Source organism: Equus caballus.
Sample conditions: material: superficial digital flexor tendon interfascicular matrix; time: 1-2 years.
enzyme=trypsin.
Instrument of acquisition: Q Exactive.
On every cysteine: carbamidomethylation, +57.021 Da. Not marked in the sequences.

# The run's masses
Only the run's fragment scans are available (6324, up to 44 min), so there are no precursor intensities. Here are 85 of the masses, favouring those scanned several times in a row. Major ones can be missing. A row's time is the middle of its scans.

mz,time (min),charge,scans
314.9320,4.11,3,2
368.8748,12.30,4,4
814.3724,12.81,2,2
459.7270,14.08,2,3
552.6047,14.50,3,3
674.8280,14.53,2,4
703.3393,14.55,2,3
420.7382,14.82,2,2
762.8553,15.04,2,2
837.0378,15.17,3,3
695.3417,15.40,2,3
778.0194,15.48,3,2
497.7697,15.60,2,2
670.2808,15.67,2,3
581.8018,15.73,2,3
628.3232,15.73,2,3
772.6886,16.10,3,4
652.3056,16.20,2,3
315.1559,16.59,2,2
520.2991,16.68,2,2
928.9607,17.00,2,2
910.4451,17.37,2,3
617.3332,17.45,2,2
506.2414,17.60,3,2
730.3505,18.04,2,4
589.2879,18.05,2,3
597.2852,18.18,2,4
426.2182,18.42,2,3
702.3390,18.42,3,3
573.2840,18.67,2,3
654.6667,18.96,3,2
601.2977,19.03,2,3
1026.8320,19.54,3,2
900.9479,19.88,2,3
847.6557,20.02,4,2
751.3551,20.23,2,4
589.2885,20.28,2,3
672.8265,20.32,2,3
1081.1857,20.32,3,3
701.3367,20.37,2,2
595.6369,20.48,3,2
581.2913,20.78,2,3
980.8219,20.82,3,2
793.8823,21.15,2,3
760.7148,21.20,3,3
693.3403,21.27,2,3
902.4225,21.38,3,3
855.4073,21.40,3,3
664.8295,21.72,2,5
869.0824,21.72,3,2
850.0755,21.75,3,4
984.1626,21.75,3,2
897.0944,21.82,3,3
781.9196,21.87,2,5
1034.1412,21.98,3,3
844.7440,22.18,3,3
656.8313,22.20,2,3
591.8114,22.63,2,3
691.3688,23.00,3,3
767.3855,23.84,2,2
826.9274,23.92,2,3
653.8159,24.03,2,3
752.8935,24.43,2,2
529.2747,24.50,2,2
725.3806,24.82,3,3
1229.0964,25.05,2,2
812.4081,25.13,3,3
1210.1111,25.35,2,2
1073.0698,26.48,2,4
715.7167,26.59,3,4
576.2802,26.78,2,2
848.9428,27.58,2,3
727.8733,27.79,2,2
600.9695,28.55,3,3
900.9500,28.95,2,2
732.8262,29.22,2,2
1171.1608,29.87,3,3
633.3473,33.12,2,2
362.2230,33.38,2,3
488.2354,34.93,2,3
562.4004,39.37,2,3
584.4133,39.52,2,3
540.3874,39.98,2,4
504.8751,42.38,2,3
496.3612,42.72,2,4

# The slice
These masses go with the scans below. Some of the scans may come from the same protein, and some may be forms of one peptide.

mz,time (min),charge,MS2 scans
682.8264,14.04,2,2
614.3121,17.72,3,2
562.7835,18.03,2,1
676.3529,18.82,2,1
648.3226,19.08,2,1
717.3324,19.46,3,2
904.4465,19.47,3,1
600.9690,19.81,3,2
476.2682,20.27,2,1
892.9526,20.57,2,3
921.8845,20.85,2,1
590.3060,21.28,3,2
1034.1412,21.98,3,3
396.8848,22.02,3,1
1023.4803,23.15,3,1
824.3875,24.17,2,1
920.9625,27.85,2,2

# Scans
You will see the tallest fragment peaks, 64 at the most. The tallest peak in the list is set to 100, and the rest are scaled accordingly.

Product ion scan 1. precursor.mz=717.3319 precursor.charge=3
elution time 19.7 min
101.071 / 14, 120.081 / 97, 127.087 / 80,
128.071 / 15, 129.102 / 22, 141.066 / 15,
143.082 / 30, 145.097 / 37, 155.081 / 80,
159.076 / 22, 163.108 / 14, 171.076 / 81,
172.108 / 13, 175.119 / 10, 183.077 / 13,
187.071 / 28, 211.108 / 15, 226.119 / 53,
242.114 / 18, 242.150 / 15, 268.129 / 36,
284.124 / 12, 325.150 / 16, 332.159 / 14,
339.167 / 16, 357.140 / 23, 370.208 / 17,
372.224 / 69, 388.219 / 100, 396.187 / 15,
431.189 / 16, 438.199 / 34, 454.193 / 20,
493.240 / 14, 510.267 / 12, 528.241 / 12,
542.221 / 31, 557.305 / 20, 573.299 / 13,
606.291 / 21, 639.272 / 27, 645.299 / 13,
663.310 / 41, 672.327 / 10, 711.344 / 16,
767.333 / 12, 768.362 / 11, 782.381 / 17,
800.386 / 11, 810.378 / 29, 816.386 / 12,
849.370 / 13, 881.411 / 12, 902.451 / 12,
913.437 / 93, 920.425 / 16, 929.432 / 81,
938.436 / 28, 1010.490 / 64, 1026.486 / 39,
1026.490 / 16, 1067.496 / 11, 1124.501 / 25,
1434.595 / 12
Peptide candidates: {"GEP[Oxidation]GPP[Oxidation]GPAGFAGPP[Oxidation]GADGQP[Oxidation]GAK": "30%"}
Matched peaks: 388.219 y4 | 120.081 imm. F | 929.432 y10 | 226.119 int. GPA | 1026.486 y11 | 268.129 int. P[Oxidation]GP | 438.199 int. P[Oxidation]GPP[Oxidation]G | 542.221 int. P[Oxidation]GADGQ | 187.071 b2 | 1124.501 b13 | 357.140 b4 | 129.102 y1-H2O | 159.076 a2 | 454.193 b5 | 242.114 int. P[Oxidation]GA | 370.208 y4-H2O | 339.167 int. P[Oxidation]GPA | 325.150 int. GPP[Oxidation]G | 396.187 int. P[Oxidation]GPAG | 101.071 imm. Q | 493.240 int. PP[Oxidation]GPAG | 573.299 y6 | 849.370 b10 | 816.386 y9

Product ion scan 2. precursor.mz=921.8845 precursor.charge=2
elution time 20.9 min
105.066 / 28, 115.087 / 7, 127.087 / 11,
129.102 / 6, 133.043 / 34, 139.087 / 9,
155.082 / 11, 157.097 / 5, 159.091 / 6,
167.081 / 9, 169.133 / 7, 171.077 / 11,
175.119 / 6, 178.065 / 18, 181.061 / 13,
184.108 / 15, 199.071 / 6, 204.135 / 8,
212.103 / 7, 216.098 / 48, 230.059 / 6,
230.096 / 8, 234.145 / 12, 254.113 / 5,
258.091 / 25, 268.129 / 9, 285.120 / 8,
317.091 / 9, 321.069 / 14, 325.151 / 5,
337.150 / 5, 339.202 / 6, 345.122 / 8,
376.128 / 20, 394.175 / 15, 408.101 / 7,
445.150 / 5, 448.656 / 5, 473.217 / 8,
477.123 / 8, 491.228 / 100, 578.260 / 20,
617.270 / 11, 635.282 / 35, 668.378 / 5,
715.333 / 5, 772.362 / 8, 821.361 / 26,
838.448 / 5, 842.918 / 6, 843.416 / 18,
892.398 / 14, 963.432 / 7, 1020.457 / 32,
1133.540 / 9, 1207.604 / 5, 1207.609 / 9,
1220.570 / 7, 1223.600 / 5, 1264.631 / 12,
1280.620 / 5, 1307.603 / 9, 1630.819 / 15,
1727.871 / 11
Peptide candidates: {"SQCCSSLGAAWGSPCSK": "99%"}
Matched peaks: 491.228 y4 | 216.098 b2 | 635.282 y6 | 133.043 imm. C(cam) | 1020.457 y10 | 821.361 y7 | 258.091 int. PC | 376.128 b3 | 578.260 y5 | 394.175 y3 | 892.398 y8 | 321.069 int. CC | 234.145 y2 | 617.270 y6-H2O | 1133.540 y11 | 1307.603 y13 | 230.096 int. PC-CO | 345.122 int. SPC | 473.217 y4-H2O | 408.101 int. CCS | 1220.570 y12 | 963.432 y9 | 159.091 imm. W | 129.102 y1-H2O | 199.071 b2-NH3

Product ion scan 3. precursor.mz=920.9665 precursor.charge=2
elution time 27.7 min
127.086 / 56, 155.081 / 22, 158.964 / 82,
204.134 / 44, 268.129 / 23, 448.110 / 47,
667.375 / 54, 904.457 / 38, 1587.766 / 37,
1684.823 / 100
Peptide candidates: {"VGPP[Oxidation]GPSGNAGPP[Oxidation]GPP[Oxidation]GPVGK": "25%"}
Matched peaks: 1684.823 y19 | 127.086 int. GP-CO | 667.375 y7 | 204.134 y2 | 1587.766 y18 | 268.129 int. GPP[Oxidation] | 155.081 int. GP

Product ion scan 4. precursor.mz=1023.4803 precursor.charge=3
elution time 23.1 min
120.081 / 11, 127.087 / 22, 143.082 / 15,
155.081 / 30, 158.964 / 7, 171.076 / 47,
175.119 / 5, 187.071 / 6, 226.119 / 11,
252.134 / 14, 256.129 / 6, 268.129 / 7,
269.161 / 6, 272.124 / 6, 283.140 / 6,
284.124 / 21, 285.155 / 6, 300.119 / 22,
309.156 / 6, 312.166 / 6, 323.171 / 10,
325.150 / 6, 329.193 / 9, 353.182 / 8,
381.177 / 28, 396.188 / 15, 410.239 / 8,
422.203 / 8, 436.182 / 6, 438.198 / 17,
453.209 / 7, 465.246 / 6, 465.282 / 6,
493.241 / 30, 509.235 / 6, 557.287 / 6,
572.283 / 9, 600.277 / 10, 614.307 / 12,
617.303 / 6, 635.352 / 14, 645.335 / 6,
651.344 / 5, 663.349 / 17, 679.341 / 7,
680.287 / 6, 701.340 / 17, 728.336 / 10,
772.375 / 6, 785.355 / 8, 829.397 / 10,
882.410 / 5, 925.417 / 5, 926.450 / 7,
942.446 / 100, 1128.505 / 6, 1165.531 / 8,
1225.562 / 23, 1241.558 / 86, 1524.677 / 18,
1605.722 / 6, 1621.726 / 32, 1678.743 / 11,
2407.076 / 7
Peptide candidates: {"GLP[Oxidation]GPPGAP[Oxidation]GPQGFQGPPGEP[Oxidation]GEP[Oxidation]GASGPMGPR": "30%"}
Matched peaks: 942.446 y10 | 1241.558 y13 | 171.076 int. P[Oxidation]G | 1621.726 y17 | 493.241 int. P[Oxidation]GPPGA | 155.081 int. GP | 381.177 int. PPGE | 300.119 int. GEP[Oxidation] | 127.087 int. GP-CO | 284.124 int. PGE | 1524.677 y16 | 701.340 y7 | 663.349 b8 | 396.188 int. P[Oxidation]GPQ | 143.082 int. P[Oxidation]G-CO | 635.352 a8 | 252.134 int. GPP | 614.307 y6 | 1678.743 y18 | 226.119 int. PQ | 120.081 imm. F | 323.171 b4-H2O | 600.277 int. P[Oxidation]GPQGF | 829.397 y9 | 329.193 y3 | 422.203 int. P[Oxidation]GPPG | 453.209 int. P[Oxidation]GPQG | 268.129 int. P[Oxidation]GP | 557.287 y5 | 312.166 y3-NH3 | 1128.505 y12 | 645.335 b8-H2O | 187.071 int. GE | 283.140 int. GPQ | 772.375 y8 | 309.156 int. GPPG | 175.119 y1 | 925.417 y10-NH3

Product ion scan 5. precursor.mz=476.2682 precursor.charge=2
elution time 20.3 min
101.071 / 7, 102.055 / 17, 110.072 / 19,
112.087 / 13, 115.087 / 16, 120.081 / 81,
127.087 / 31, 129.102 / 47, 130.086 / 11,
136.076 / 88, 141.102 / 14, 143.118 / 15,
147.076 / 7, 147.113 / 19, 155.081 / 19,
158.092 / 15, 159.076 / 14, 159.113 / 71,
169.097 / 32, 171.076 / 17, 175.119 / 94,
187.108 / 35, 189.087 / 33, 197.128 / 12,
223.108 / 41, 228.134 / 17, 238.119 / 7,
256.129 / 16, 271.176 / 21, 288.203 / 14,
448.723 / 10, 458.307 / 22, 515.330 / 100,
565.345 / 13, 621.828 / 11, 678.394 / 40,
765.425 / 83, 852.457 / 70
Peptide candidates: {"VSSYGGILR": "99%"}
Matched peaks: 515.330 y5 | 175.119 y1 | 136.076 imm. Y | 765.425 y7 | 159.113 a2 | 852.457 y8 | 678.394 y6 | 187.108 b2 | 169.097 b2-H2O | 458.307 y4 | 271.176 y2-NH3 | 228.134 int. GGI | 256.129 b3-H2O | 158.092 y1-NH3 | 288.203 y2 | 112.087 imm. R-NH3

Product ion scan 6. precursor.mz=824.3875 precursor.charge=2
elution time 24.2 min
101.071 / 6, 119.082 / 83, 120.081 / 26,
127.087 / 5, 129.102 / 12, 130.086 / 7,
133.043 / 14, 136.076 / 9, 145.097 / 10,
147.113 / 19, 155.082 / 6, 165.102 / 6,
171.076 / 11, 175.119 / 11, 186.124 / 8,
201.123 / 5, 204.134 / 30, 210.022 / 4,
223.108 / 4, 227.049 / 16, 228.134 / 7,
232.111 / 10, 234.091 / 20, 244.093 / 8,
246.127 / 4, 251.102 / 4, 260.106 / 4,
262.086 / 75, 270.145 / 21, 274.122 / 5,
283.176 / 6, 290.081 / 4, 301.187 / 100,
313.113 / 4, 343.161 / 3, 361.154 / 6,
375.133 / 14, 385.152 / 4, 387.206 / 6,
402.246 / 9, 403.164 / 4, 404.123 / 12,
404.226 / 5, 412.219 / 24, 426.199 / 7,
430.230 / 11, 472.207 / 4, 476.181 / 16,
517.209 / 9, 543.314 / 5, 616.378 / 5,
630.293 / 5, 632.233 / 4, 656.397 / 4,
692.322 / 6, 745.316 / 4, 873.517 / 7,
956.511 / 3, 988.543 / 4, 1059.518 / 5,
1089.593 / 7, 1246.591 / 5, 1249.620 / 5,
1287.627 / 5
Peptide candidates: {"TCVDINECLLEPGK": "99%"}
Matched peaks: 301.187 y3 | 262.086 b2 | 204.134 y2 | 412.219 y4-H2O | 234.091 a2 | 147.113 y1 | 476.181 b4 | 133.043 imm. C(cam) | 375.133 int. CVD | 404.123 int. NEC | 129.102 y1-H2O | 430.230 y4 | 232.111 int. CV-CO | 517.209 int. INEC | 186.124 y2-H2O | 244.093 int. NE | 228.134 int. IN | 130.086 y1-NH3 | 155.082 int. PG | 361.154 b3 | 387.206 int. CLL | 283.176 y3-H2O | 1287.627 y11 | 274.122 int. CL | 1059.518 y9 | 127.087 int. PG-CO | 543.314 y5 | 403.164 int. ECL | 385.152 int. ECL-H2O | 260.106 int. CV | 290.081 int. EC | 472.207 int. DINE | 246.127 int. CL-CO | 656.397 y6 | 343.161 int. DIN

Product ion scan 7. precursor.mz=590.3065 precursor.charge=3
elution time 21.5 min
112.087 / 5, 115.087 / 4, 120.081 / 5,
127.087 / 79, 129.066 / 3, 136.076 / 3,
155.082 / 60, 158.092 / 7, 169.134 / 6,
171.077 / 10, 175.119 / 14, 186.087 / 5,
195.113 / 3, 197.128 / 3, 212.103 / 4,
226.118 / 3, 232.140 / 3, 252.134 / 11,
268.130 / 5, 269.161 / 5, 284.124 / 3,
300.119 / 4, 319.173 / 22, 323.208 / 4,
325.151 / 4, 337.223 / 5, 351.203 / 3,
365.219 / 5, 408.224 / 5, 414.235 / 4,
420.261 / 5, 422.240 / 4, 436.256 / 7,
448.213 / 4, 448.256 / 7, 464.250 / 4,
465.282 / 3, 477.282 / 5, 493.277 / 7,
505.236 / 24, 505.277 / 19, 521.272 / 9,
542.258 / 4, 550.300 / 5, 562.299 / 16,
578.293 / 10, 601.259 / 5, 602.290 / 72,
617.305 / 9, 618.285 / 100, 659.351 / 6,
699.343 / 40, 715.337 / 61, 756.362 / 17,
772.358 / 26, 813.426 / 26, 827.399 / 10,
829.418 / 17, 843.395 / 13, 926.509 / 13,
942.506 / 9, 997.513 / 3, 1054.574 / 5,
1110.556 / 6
Peptide candidates: {"GPPGPVGPPGLAGPP[Oxidation]GESGR": "70%"}
Matched peaks: 618.285 y6 | 127.087 a2 | 715.337 y7 | 155.082 b2 | 772.358 y8 | 813.426 b10 | 505.236 y5 | 319.173 y3 | 505.277 b6 | 562.299 b7 | 175.119 y1 | 926.509 b11 | 843.395 y9 | 252.134 b3 | 171.077 int. P[Oxidation]G | 493.277 int. PPGLAG | 436.256 int. PPGLA | 158.092 y1-NH3 | 448.256 int. PPGPV | 1110.556 y12 | 169.134 int. PV-CO | 659.351 b8 | 112.087 imm. R-NH3 | 601.259 y6-NH3 | 477.282 a6 | 1054.574 b13 | 268.130 int. GPP[Oxidation] | 365.219 int. PPGL | 408.224 int. PGPVG | 325.151 int. GPP[Oxidation]G | 448.213 y4 | 300.119 int. P[Oxidation]GE | 197.128 int. PV | 195.113 int. PP | 129.066 int. AG | 232.140 y2 | 226.118 int. AGP | 351.203 int. PGPV

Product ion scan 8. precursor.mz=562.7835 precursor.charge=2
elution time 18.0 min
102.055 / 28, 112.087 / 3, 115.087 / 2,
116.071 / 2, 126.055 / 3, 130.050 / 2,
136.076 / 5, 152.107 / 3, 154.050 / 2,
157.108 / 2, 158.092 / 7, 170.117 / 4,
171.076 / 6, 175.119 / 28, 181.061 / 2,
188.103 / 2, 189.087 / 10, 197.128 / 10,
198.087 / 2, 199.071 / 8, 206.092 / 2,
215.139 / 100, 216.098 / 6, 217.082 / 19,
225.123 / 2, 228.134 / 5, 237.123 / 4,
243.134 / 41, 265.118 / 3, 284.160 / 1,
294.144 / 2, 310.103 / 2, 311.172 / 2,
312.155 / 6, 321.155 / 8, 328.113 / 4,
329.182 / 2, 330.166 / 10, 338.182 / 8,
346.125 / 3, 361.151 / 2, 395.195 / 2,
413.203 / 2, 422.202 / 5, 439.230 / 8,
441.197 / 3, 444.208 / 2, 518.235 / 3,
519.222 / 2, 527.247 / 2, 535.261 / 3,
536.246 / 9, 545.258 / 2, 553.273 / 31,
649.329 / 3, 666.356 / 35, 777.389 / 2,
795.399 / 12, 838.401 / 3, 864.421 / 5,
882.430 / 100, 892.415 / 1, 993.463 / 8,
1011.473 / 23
Peptide candidates: {"LESEINTYR": "99%"}
Matched peaks: 215.139 a2 | 882.430 y7 | 243.134 b2 | 666.356 y5 | 553.273 y4 | 175.119 y1 | 102.055 imm. E | 1011.473 y8 | 217.082 int. ES | 795.399 y6 | 189.087 int. ES-CO | 330.166 b3 | 536.246 y4-NH3 | 338.182 y2 | 199.071 int. ES-H2O | 321.155 y2-NH3 | 439.230 y3 | 993.463 y8-H2O | 158.092 y1-NH3 | 312.155 b3-H2O | 216.098 int. NT | 136.076 imm. Y | 228.134 int. IN | 422.202 y3-NH3 | 864.421 y7-H2O | 237.123 int. TY-CO | 328.113 int. ESE-H2O | 346.125 int. ESE | 265.118 int. TY | 112.087 imm. R-NH3 | 441.197 b4-H2O | 649.329 y5-NH3 | 535.261 y4-H2O | 777.389 y6-H2O | 157.108 y1-H2O | 198.087 int. NT-H2O | 444.208 int. SEIN | 311.172 int. INT-H2O | 188.103 int. NT-CO | 329.182 int. INT | 225.123 b2-H2O

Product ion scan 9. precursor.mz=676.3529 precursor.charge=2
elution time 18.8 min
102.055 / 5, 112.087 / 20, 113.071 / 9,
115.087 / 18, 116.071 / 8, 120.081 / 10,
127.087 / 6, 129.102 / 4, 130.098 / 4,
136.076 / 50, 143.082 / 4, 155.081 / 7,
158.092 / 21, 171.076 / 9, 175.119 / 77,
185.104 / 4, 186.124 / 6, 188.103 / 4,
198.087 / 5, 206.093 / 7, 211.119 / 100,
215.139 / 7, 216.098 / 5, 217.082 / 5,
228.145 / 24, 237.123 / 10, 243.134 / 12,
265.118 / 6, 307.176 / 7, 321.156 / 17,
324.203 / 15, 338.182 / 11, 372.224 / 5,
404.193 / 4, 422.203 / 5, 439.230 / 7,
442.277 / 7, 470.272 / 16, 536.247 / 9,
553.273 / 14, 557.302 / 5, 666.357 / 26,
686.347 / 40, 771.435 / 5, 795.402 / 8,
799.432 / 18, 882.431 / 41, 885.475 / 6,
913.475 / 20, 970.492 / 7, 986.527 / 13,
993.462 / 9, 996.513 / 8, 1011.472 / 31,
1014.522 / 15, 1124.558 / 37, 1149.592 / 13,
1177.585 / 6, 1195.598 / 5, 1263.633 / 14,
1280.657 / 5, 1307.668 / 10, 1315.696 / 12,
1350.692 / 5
Relative to scan 8, the neutral mass is about 227.14 Da heavier. Recurring here: scan 8's y1, y2, y3, y4, y5, y6, y7 and y8. Shifted by that mass: scan 8's b2 to 470.272 (b4 here), b3 to 557.302 (b5 here).
Peptide candidates: {"ARLESEINTYR": "99%"}
Matched peaks: 211.119 b2-NH3 | 175.119 y1 | 136.076 imm. Y | 882.431 y7 | 686.347 b6 | 1124.558 y9 | 1011.472 y8 | 666.357 y5 | 228.145 b2 | 158.092 y1-NH3 | 913.475 b8 | 112.087 imm. R-NH3 | 799.432 b7 | 321.156 y2-NH3 | 470.272 b4 | 324.203 b3-NH3 | 1014.522 b9 | 553.273 y4 | 1263.633 y10-NH3 | 986.527 a9 | 1149.592 a10 | 243.134 int. LE | 338.182 y2 | 237.123 int. TY-CO | 536.247 y4-NH3 | 993.462 y8-H2O | 795.402 y6 | 996.513 b9-H2O | 439.230 y3 | 215.139 int. LE-CO | 442.277 a4 | 1177.585 b10 | 265.118 int. TY | 885.475 a8 | 557.302 b5 | 102.055 imm. E | 198.087 int. NT-H2O | 422.203 y3-NH3 | 217.082 int. ES | 1280.657 y10 | 216.098 int. NT | 771.435 a7 | 188.103 int. NT-CO

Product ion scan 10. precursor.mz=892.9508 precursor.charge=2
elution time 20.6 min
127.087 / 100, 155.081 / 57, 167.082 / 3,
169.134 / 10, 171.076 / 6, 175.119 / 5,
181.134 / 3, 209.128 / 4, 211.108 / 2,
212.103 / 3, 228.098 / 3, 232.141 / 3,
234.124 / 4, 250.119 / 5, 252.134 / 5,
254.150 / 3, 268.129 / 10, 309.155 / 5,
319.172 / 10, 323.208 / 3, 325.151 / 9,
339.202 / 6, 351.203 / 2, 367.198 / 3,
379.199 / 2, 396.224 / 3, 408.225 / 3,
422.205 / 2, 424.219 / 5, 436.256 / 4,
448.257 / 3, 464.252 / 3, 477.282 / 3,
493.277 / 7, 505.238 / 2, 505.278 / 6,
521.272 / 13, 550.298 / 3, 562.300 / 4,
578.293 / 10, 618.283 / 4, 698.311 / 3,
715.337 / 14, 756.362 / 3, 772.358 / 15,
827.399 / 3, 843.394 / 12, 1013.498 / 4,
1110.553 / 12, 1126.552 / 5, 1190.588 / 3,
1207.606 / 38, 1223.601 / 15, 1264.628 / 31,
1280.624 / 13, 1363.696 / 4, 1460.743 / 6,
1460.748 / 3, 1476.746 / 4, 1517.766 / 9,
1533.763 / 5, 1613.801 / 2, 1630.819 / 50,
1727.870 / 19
Peptide candidates: {"GPP[Oxidation]GPVGPPGLAGPP[Oxidation]GESGR": "65%", "GPPGP[Oxidation]VGPPGLAGPP[Oxidation]GESGR": "5%"}
The site of the modification is ambiguous.
Matched peaks under the best match: 127.087 a2 | 155.081 b2 | 1630.819 y18 | 1207.606 y13 | 1264.628 y14 | 1727.870 y19 | 772.358 y8 | 715.337 y7 | 521.272 b6 | 1110.553 y12 | 843.394 y9 | 578.293 b7 | 319.172 y3 | 268.129 b3 | 325.151 b4 | 1517.766 y17 | 493.277 a6 | 505.278 int. PVGPPG | 339.202 int. PGLA | 171.076 int. P[Oxidation]G | 252.134 int. GPP | 424.219 int. P[Oxidation]GPVG | 250.119 b3-H2O | 309.155 int. GPPG | 175.119 y1 | 1013.498 y11 | 436.256 int. PPGLA | 618.283 y6 | 1363.696 y15 | 367.198 int. P[Oxidation]GPV | 464.252 int. PP[Oxidation]GPV | 550.298 a7 | 1190.588 y13-NH3 | 1460.748 y16 | 698.311 y7-NH3 | 448.257 int. PVGPP | 232.141 y2 | 254.150 int. GPV | 396.224 int. PGLAG | 211.108 int. PP[Oxidation] | 422.205 b5 | 505.238 y5 | 351.203 int. PVGP | 1613.801 y18-NH3

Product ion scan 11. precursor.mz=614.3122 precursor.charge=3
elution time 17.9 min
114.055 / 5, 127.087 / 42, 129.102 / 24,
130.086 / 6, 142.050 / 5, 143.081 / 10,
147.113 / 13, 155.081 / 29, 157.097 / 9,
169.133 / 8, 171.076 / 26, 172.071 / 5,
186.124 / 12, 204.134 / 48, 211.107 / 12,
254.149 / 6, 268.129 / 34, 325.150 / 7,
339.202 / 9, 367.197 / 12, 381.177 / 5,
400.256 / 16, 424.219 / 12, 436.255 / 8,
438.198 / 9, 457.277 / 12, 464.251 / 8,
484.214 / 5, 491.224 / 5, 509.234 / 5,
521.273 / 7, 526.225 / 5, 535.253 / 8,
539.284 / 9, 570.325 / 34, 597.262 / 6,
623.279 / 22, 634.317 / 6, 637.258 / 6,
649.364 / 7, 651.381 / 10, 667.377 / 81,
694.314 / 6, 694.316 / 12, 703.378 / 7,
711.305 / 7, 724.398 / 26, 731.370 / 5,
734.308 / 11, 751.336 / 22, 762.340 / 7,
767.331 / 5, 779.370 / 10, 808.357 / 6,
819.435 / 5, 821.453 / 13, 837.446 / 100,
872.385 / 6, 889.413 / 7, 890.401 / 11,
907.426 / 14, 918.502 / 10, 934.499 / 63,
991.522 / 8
Peptide candidates: {"VGPP[Oxidation]GPSGNAGPP[Oxidation]GPP[Oxidation]GPVGK": "70%"}
Matched peaks: 837.446 y9 | 667.377 y7 | 934.499 y10 | 204.134 y2 | 127.087 int. GP-CO | 268.129 int. GPP[Oxidation] | 570.325 y6 | 155.081 int. GP | 724.398 y8 | 171.076 int. P[Oxidation]G | 129.102 a2 | 400.256 y4 | 907.426 b11 | 147.113 y1 | 457.277 y5 | 186.124 y2-H2O | 367.197 b4 | 424.219 b5 | 211.107 int. PP[Oxidation] | 890.401 b11-NH3 | 779.370 b9 | 143.081 int. P[Oxidation]G-CO | 157.097 b2 | 339.202 a4 | 438.198 int. P[Oxidation]GPP[Oxidation]G | 991.522 y11 | 535.253 int. PP[Oxidation]GPP[Oxidation]G | 464.251 int. PP[Oxidation]GPV | 521.273 b6 | 325.150 int. GPP[Oxidation]G | 889.413 b11-H2O | 762.340 b9-NH3 | 130.086 y1-NH3 | 254.149 b3 | 172.071 int. GN | 484.214 int. PSGNAG | 509.234 int. PP[Oxidation]GPSG | 381.177 int. P[Oxidation]GPP[Oxidation] | 526.225 int. P[Oxidation]GPSGN

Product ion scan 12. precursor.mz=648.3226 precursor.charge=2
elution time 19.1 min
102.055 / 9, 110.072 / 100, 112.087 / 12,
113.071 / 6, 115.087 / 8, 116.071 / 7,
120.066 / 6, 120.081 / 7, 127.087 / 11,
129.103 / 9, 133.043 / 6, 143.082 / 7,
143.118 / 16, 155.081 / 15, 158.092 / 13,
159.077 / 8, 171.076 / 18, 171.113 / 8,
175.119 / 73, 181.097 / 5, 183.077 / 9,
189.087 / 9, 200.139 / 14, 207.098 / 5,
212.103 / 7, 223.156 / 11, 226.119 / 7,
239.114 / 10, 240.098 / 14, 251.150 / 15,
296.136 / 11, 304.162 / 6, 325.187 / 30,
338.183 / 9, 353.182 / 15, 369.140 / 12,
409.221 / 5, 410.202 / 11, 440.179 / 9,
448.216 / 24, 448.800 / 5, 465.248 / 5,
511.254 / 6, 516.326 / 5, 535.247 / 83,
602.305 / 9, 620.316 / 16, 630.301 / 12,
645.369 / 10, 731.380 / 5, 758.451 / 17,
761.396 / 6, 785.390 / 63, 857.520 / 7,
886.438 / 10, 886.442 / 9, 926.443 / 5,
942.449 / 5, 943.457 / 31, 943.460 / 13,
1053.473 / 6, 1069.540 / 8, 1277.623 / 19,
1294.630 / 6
Peptide candidates: {"[Gln->pyro-Glu]-QAGLGTHLSGSER": "99%"}
Matched peaks: 110.072 imm. H | 535.247 y5 | 175.119 y1 | 785.390 y7 | 325.187 a4 | 448.216 y4 | 143.118 int. GL-CO | 353.182 b4 | 251.150 int. HL | 155.081 a2 | 240.098 b3 | 943.460 y9 | 158.092 y1-NH3 | 630.301 b7-H2O | 112.087 imm. R-NH3 | 410.202 b5 | 296.136 int. GTH | 223.156 int. HL-CO | 239.114 int. TH | 886.438 y8 | 102.055 imm. E | 338.183 int. HLS | 183.077 b2 | 171.113 int. GL | 159.077 int. GT | 212.103 a3 | 511.254 b6 | 761.396 b8 | 304.162 y2 | 409.221 int. LGTH

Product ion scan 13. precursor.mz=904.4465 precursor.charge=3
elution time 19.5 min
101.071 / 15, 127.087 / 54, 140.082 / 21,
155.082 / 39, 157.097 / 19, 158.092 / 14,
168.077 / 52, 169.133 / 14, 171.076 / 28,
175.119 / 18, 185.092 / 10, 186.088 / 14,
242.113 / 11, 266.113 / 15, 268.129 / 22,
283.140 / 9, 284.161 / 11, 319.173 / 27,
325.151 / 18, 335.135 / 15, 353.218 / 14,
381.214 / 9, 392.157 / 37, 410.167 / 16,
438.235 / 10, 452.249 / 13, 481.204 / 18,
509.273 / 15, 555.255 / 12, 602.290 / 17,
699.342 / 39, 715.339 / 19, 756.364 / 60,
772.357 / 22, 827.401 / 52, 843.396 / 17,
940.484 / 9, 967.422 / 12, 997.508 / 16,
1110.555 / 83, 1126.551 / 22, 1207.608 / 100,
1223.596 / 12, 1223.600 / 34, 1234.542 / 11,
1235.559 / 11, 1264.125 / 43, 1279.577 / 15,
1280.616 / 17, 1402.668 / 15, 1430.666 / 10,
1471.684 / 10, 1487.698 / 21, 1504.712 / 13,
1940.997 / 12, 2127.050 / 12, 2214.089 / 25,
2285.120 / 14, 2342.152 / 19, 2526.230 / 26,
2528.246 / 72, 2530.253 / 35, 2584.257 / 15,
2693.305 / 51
Peptide candidates: {"QGPSGASGERGPP[Oxidation]GPVGPP[Oxidation]GLAGPPGESGR": "65%"}
Matched peaks: 1207.608 y13 | 1110.555 y12 | 756.364 y8 | 127.087 int. GP-CO | 827.401 y9 | 168.077 b2-H2O | 699.342 y7 | 155.082 int. GP | 171.076 int. P[Oxidation]G | 319.173 y3 | 2526.230 y28 | 2214.089 y24 | 268.129 int. GPP[Oxidation] | 1487.698 b17-NH3 | 715.339 b16-H2O^2+ | 157.097 int. VG | 2342.152 y26 | 175.119 y1 | 481.204 b6-NH3 | 325.151 int. GPP[Oxidation]G | 602.290 y6 | 410.167 b5-NH3 | 997.508 y11 | 101.071 a1 | 266.113 b3-NH3 | 509.273 int. PP[Oxidation]GLAG | 186.088 b2 | 2285.120 y25 | 158.092 a2 | 452.249 int. PP[Oxidation]GLA | 1504.712 b17 | 1940.997 y21 | 967.422 b11-NH3 | 2127.050 y23 | 284.161 int. P[Oxidation]GL | 242.113 int. GPS | 1234.542 b14-NH3 | 185.092 int. PS | 1430.666 b16-NH3 | 283.140 b3 | 381.214 int. PP[Oxidation]GL | 940.484 y10

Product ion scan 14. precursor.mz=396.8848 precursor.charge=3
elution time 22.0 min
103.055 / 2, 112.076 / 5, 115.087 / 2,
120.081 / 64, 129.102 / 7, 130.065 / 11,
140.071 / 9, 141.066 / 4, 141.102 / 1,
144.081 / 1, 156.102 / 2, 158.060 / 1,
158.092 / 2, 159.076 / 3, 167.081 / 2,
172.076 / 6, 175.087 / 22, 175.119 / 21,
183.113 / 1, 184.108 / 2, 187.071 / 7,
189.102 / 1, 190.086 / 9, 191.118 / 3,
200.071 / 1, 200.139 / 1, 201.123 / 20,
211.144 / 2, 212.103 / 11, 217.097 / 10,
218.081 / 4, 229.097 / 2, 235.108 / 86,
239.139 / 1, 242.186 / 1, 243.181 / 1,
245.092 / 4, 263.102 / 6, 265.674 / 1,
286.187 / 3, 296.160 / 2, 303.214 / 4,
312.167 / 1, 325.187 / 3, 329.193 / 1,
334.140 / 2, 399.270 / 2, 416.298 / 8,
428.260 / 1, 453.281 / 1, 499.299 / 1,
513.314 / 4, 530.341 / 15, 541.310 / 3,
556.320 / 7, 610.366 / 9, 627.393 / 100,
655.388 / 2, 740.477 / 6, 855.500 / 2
Peptide candidates: {"DFADIPNLKR": "99%"}
Matched peaks: 627.393 y5 | 235.108 a2 | 120.081 imm. F | 175.119 y1 | 530.341 y4 | 212.103 int. PN | 610.366 y5-NH3 | 416.298 y3 | 187.071 int. AD | 263.102 b2 | 740.477 y6 | 513.314 y4-NH3 | 303.214 y2 | 245.092 b2-H2O | 325.187 int. IPN | 159.076 int. AD-CO | 286.187 y2-NH3 | 211.144 int. IP | 855.500 y7 | 334.140 b3 | 184.108 int. PN-CO | 158.092 y1-NH3 | 399.270 y3-NH3 | 453.281 int. PNLK | 428.260 y7^2+ | 200.139 y3-NH3^2+ | 242.186 int. LK | 265.674 y4^2+

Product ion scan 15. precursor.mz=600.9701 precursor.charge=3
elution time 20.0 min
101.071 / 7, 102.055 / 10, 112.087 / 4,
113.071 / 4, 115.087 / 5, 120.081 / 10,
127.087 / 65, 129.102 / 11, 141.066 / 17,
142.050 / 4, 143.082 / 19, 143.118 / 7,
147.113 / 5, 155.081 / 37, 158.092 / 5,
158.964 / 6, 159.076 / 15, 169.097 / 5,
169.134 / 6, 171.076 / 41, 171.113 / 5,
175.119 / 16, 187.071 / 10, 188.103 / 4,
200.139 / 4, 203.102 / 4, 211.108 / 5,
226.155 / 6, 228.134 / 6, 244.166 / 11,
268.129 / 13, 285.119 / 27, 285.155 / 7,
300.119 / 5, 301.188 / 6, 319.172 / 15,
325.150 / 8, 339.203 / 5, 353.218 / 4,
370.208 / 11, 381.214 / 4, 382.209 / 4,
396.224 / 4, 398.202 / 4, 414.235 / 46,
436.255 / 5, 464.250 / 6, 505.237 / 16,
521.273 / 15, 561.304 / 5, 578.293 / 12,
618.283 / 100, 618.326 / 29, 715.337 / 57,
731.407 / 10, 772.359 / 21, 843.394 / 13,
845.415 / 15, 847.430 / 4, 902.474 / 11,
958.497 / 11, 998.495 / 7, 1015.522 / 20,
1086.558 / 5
Peptide candidates: {"GPP[Oxidation]GPVGPP[Oxidation]GLAGPP[Oxidation]GESGR": "65%"}
Matched peaks: 618.283 y6 | 127.087 a2 | 715.337 y7 | 171.076 int. P[Oxidation]G | 155.081 b2 | 772.359 y8 | 143.082 int. P[Oxidation]G-CO | 175.119 y1 | 505.237 y5 | 159.076 int. GE-CO | 845.415 b10 | 521.273 b6 | 319.172 y3 | 843.394 y9 | 268.129 b3 | 578.293 b7 | 958.497 b11 | 187.071 int. GE | 102.055 imm. E | 325.150 b4 | 143.118 int. GL-CO | 464.250 int. PP[Oxidation]GPV | 158.092 y1-NH3 | 171.113 int. GL | 1086.558 b13 | 211.108 int. PP[Oxidation] | 300.119 int. P[Oxidation]GE | 339.203 int. LAGP | 381.214 int. PP[Oxidation]GL | 112.087 imm. R-NH3

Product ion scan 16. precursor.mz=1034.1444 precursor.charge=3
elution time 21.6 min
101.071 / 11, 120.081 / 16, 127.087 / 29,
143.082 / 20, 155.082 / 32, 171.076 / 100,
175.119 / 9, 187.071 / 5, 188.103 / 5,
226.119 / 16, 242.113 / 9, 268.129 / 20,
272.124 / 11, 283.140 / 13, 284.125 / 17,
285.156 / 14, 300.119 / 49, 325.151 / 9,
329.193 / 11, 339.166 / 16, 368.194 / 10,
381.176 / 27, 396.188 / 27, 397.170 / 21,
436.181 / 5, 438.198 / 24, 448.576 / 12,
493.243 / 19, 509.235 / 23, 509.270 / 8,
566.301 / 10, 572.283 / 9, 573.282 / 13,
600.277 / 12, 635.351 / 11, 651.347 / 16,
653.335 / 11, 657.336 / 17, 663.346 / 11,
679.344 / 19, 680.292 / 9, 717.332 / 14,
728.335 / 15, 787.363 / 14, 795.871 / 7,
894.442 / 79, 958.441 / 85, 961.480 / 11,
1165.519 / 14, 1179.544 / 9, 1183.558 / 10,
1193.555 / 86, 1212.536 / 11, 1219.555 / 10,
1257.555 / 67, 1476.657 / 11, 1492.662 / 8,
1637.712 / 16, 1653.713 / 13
Peptide candidates: {"GLP[Oxidation]GPPGAP[Oxidation]GPQGFQGPP[Oxidation]GEP[Oxidation]GEP[Oxidation]GASGPM[Oxidation]GPR": "25%", "GLP[Oxidation]GPP[Oxidation]GAP[Oxidation]GPQGFQGPPGEP[Oxidation]GEP[Oxidation]GASGPM[Oxidation]GPR": "10%"}
The site of the modification is ambiguous.
Matched peaks under the best match: 1193.555 y13-CH4SO | 958.441 y10 | 894.442 y10-CH4SO | 1257.555 y13 | 300.119 int. P[Oxidation]GE | 396.188 int. P[Oxidation]GPQ | 397.170 int. PP[Oxidation]GE | 268.129 int. P[Oxidation]GP | 493.243 int. P[Oxidation]GPPGA | 226.119 int. PGA | 339.166 int. PGAP[Oxidation] | 120.081 imm. F | 717.332 y7 | 1653.713 y17 | 283.140 int. GPQ | 573.282 y5 | 600.277 int. P[Oxidation]GPQGF | 653.335 y7-CH4SO | 101.071 imm. Q | 635.351 a8 | 329.193 y3 | 663.346 b8 | 566.301 y6-CH4SO | 325.151 int. GPP[Oxidation]G | 242.113 int. GAP[Oxidation] | 175.119 y1 | 1492.662 y16-CH4SO

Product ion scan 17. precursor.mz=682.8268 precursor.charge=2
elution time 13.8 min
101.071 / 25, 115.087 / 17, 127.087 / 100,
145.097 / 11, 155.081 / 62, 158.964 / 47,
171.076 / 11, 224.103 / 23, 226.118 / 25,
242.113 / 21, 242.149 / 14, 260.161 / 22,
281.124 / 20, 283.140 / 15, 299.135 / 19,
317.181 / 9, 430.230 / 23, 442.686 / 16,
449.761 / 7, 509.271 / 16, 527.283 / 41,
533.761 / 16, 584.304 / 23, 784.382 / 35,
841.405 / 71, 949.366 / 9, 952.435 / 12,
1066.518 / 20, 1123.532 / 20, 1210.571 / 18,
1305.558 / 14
Peptide candidates: {"GPSGPQGP[Oxidation]SGPP[Oxidation]GP[Oxidation]K": "75%"}
Matched peaks: 127.087 a2 | 841.405 y9 | 155.081 b2 | 527.283 y5 | 784.382 y8 | 226.118 int. PQ | 101.071 imm. Q | 430.230 y4 | 224.103 b3-H2O | 584.304 y6 | 260.161 y2 | 242.113 b3 | 1123.532 y12 | 281.124 b4-H2O | 1066.518 y11 | 299.135 b4 | 1210.571 y13 | 533.761 y11^2+ | 283.140 int. GPQ | 242.149 y2-H2O | 952.435 y10-NH3 | 171.076 int. GP[Oxidation] | 317.181 y3

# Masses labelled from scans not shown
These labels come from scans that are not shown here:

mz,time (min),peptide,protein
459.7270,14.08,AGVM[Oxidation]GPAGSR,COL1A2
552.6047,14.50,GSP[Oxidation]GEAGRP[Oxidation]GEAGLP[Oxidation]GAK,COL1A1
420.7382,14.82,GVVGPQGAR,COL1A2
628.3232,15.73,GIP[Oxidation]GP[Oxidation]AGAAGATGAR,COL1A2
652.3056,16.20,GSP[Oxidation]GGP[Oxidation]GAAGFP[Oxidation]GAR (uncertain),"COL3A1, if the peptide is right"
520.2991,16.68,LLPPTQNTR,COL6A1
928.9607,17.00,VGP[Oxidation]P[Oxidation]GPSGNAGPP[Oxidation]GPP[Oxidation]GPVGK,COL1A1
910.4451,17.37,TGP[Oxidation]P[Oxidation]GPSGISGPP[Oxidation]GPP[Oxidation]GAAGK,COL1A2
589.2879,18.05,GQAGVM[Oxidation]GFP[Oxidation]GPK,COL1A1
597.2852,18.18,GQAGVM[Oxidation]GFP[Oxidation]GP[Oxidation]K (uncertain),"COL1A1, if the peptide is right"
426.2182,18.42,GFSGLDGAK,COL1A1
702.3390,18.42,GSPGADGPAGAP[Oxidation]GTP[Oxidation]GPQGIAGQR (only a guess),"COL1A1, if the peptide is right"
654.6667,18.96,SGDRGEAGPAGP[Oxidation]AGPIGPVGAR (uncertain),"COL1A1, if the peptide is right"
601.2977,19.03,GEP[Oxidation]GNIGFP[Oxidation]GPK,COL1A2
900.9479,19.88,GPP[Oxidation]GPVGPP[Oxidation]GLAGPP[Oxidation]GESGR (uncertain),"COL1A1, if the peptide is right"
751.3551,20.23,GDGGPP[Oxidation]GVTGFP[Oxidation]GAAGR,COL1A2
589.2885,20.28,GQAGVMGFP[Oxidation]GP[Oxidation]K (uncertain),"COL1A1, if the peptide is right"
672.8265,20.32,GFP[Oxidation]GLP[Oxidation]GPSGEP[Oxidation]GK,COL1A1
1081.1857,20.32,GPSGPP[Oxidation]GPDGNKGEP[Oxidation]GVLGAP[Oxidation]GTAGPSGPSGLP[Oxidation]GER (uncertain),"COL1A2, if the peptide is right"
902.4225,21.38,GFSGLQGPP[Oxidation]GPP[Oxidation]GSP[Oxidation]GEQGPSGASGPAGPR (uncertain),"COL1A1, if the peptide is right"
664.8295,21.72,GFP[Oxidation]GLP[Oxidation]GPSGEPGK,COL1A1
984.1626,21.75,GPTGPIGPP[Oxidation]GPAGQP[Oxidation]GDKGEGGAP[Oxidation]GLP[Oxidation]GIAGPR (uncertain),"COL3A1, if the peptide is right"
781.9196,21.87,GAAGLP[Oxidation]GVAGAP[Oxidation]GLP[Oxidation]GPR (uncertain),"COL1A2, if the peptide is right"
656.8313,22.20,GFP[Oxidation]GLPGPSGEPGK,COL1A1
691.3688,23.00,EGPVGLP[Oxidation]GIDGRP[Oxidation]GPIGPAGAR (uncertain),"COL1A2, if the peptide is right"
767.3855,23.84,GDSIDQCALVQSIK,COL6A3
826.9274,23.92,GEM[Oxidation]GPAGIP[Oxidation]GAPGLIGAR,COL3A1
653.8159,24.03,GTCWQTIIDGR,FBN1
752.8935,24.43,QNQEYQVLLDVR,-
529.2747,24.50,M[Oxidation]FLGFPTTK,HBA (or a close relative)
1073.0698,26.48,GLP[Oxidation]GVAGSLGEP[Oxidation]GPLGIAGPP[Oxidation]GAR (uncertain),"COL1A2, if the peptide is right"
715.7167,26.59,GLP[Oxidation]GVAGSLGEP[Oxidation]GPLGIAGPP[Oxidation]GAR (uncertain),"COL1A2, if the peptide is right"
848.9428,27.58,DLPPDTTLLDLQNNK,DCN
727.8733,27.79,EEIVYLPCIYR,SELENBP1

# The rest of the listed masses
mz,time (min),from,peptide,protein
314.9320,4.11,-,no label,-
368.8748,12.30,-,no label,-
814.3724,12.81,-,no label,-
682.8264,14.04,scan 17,GPSGPQGP[Oxidation]SGPP[Oxidation]GP[Oxidation]K (uncertain),"COL1A1, if the peptide is right"
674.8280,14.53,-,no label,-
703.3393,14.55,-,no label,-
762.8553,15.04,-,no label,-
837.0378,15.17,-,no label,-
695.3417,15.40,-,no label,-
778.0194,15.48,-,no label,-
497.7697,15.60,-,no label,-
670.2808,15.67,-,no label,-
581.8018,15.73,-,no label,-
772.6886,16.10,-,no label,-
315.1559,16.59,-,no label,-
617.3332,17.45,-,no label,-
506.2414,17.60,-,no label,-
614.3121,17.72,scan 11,VGPP[Oxidation]GPSGNAGPP[Oxidation]GPP[Oxidation]GPVGK (uncertain),"COL1A1, if the peptide is right"
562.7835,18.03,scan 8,LESEINTYR,KRT33B (or a close relative)
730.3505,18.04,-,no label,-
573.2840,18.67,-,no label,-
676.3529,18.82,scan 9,ARLESEINTYR,KRT33B (or a close relative)
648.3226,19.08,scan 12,[Gln->pyro-Glu]-QAGLGTHLSGSER,TGFBI
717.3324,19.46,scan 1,GEP[Oxidation]GPP[Oxidation]GPAGFAGPP[Oxidation]GADGQP[Oxidation]GAK (only a guess),"COL1A1, if the peptide is right"
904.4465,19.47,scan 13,QGPSGASGERGPP[Oxidation]GPVGPP[Oxidation]GLAGPPGESGR (uncertain),"COL1A1, if the peptide is right"
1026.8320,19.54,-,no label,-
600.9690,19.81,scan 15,GPP[Oxidation]GPVGPP[Oxidation]GLAGPP[Oxidation]GESGR (uncertain),"COL1A1, if the peptide is right"
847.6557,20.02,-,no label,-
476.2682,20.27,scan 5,VSSYGGILR,LAMA5
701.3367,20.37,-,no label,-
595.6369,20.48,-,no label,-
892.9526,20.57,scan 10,GPP[Oxidation]GPVGPPGLAGPP[Oxidation]GESGR (uncertain),"COL1A1, if the peptide is right"
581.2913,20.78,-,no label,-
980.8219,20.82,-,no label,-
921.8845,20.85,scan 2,SQCCSSLGAAWGSPCSK,FBN1
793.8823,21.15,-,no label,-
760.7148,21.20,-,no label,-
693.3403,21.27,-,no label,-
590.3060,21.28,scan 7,GPPGPVGPPGLAGPP[Oxidation]GESGR (uncertain),"COL1A1, if the peptide is right"
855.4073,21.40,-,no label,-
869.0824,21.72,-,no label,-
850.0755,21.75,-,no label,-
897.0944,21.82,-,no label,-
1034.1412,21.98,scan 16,GLP[Oxidation]GPPGAP[Oxidation]GPQGFQGPP[Oxidation]GEP[Oxidation]GEP[Oxidation]GASGPM[Oxidation]GPR (only a guess),"COL1A1, if the peptide is right"
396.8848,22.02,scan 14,DFADIPNLKR,OGN
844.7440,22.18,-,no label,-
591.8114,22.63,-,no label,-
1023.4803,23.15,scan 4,GLP[Oxidation]GPPGAP[Oxidation]GPQGFQGPPGEP[Oxidation]GEP[Oxidation]GASGPMGPR (only a guess),"COL1A1, if the peptide is right"
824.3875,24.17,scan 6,TCVDINECLLEPGK,FBN1
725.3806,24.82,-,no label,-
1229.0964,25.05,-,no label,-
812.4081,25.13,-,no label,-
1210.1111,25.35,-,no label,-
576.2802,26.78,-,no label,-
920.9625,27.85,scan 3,VGPP[Oxidation]GPSGNAGPP[Oxidation]GPP[Oxidation]GPVGK (only a guess),"COL1A1, if the peptide is right"
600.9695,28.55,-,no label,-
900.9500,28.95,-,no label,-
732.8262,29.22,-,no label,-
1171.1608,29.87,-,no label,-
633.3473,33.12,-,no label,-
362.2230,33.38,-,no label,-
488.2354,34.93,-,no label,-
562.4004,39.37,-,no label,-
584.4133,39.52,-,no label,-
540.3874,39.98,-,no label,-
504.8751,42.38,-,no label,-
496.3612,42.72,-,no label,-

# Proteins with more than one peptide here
- Scans 2 and 6: 2 peptides of Fibrillin-1 (FBN1, F7CKI7). These scans cover residues 876-892 and 1973-1986 of its 2874 residues.
- Scans 8 and 9: 2 peptides of Keratin 33B (KRT33B, F6VDK7). These scans cover residues 347-357 of its 404 residues.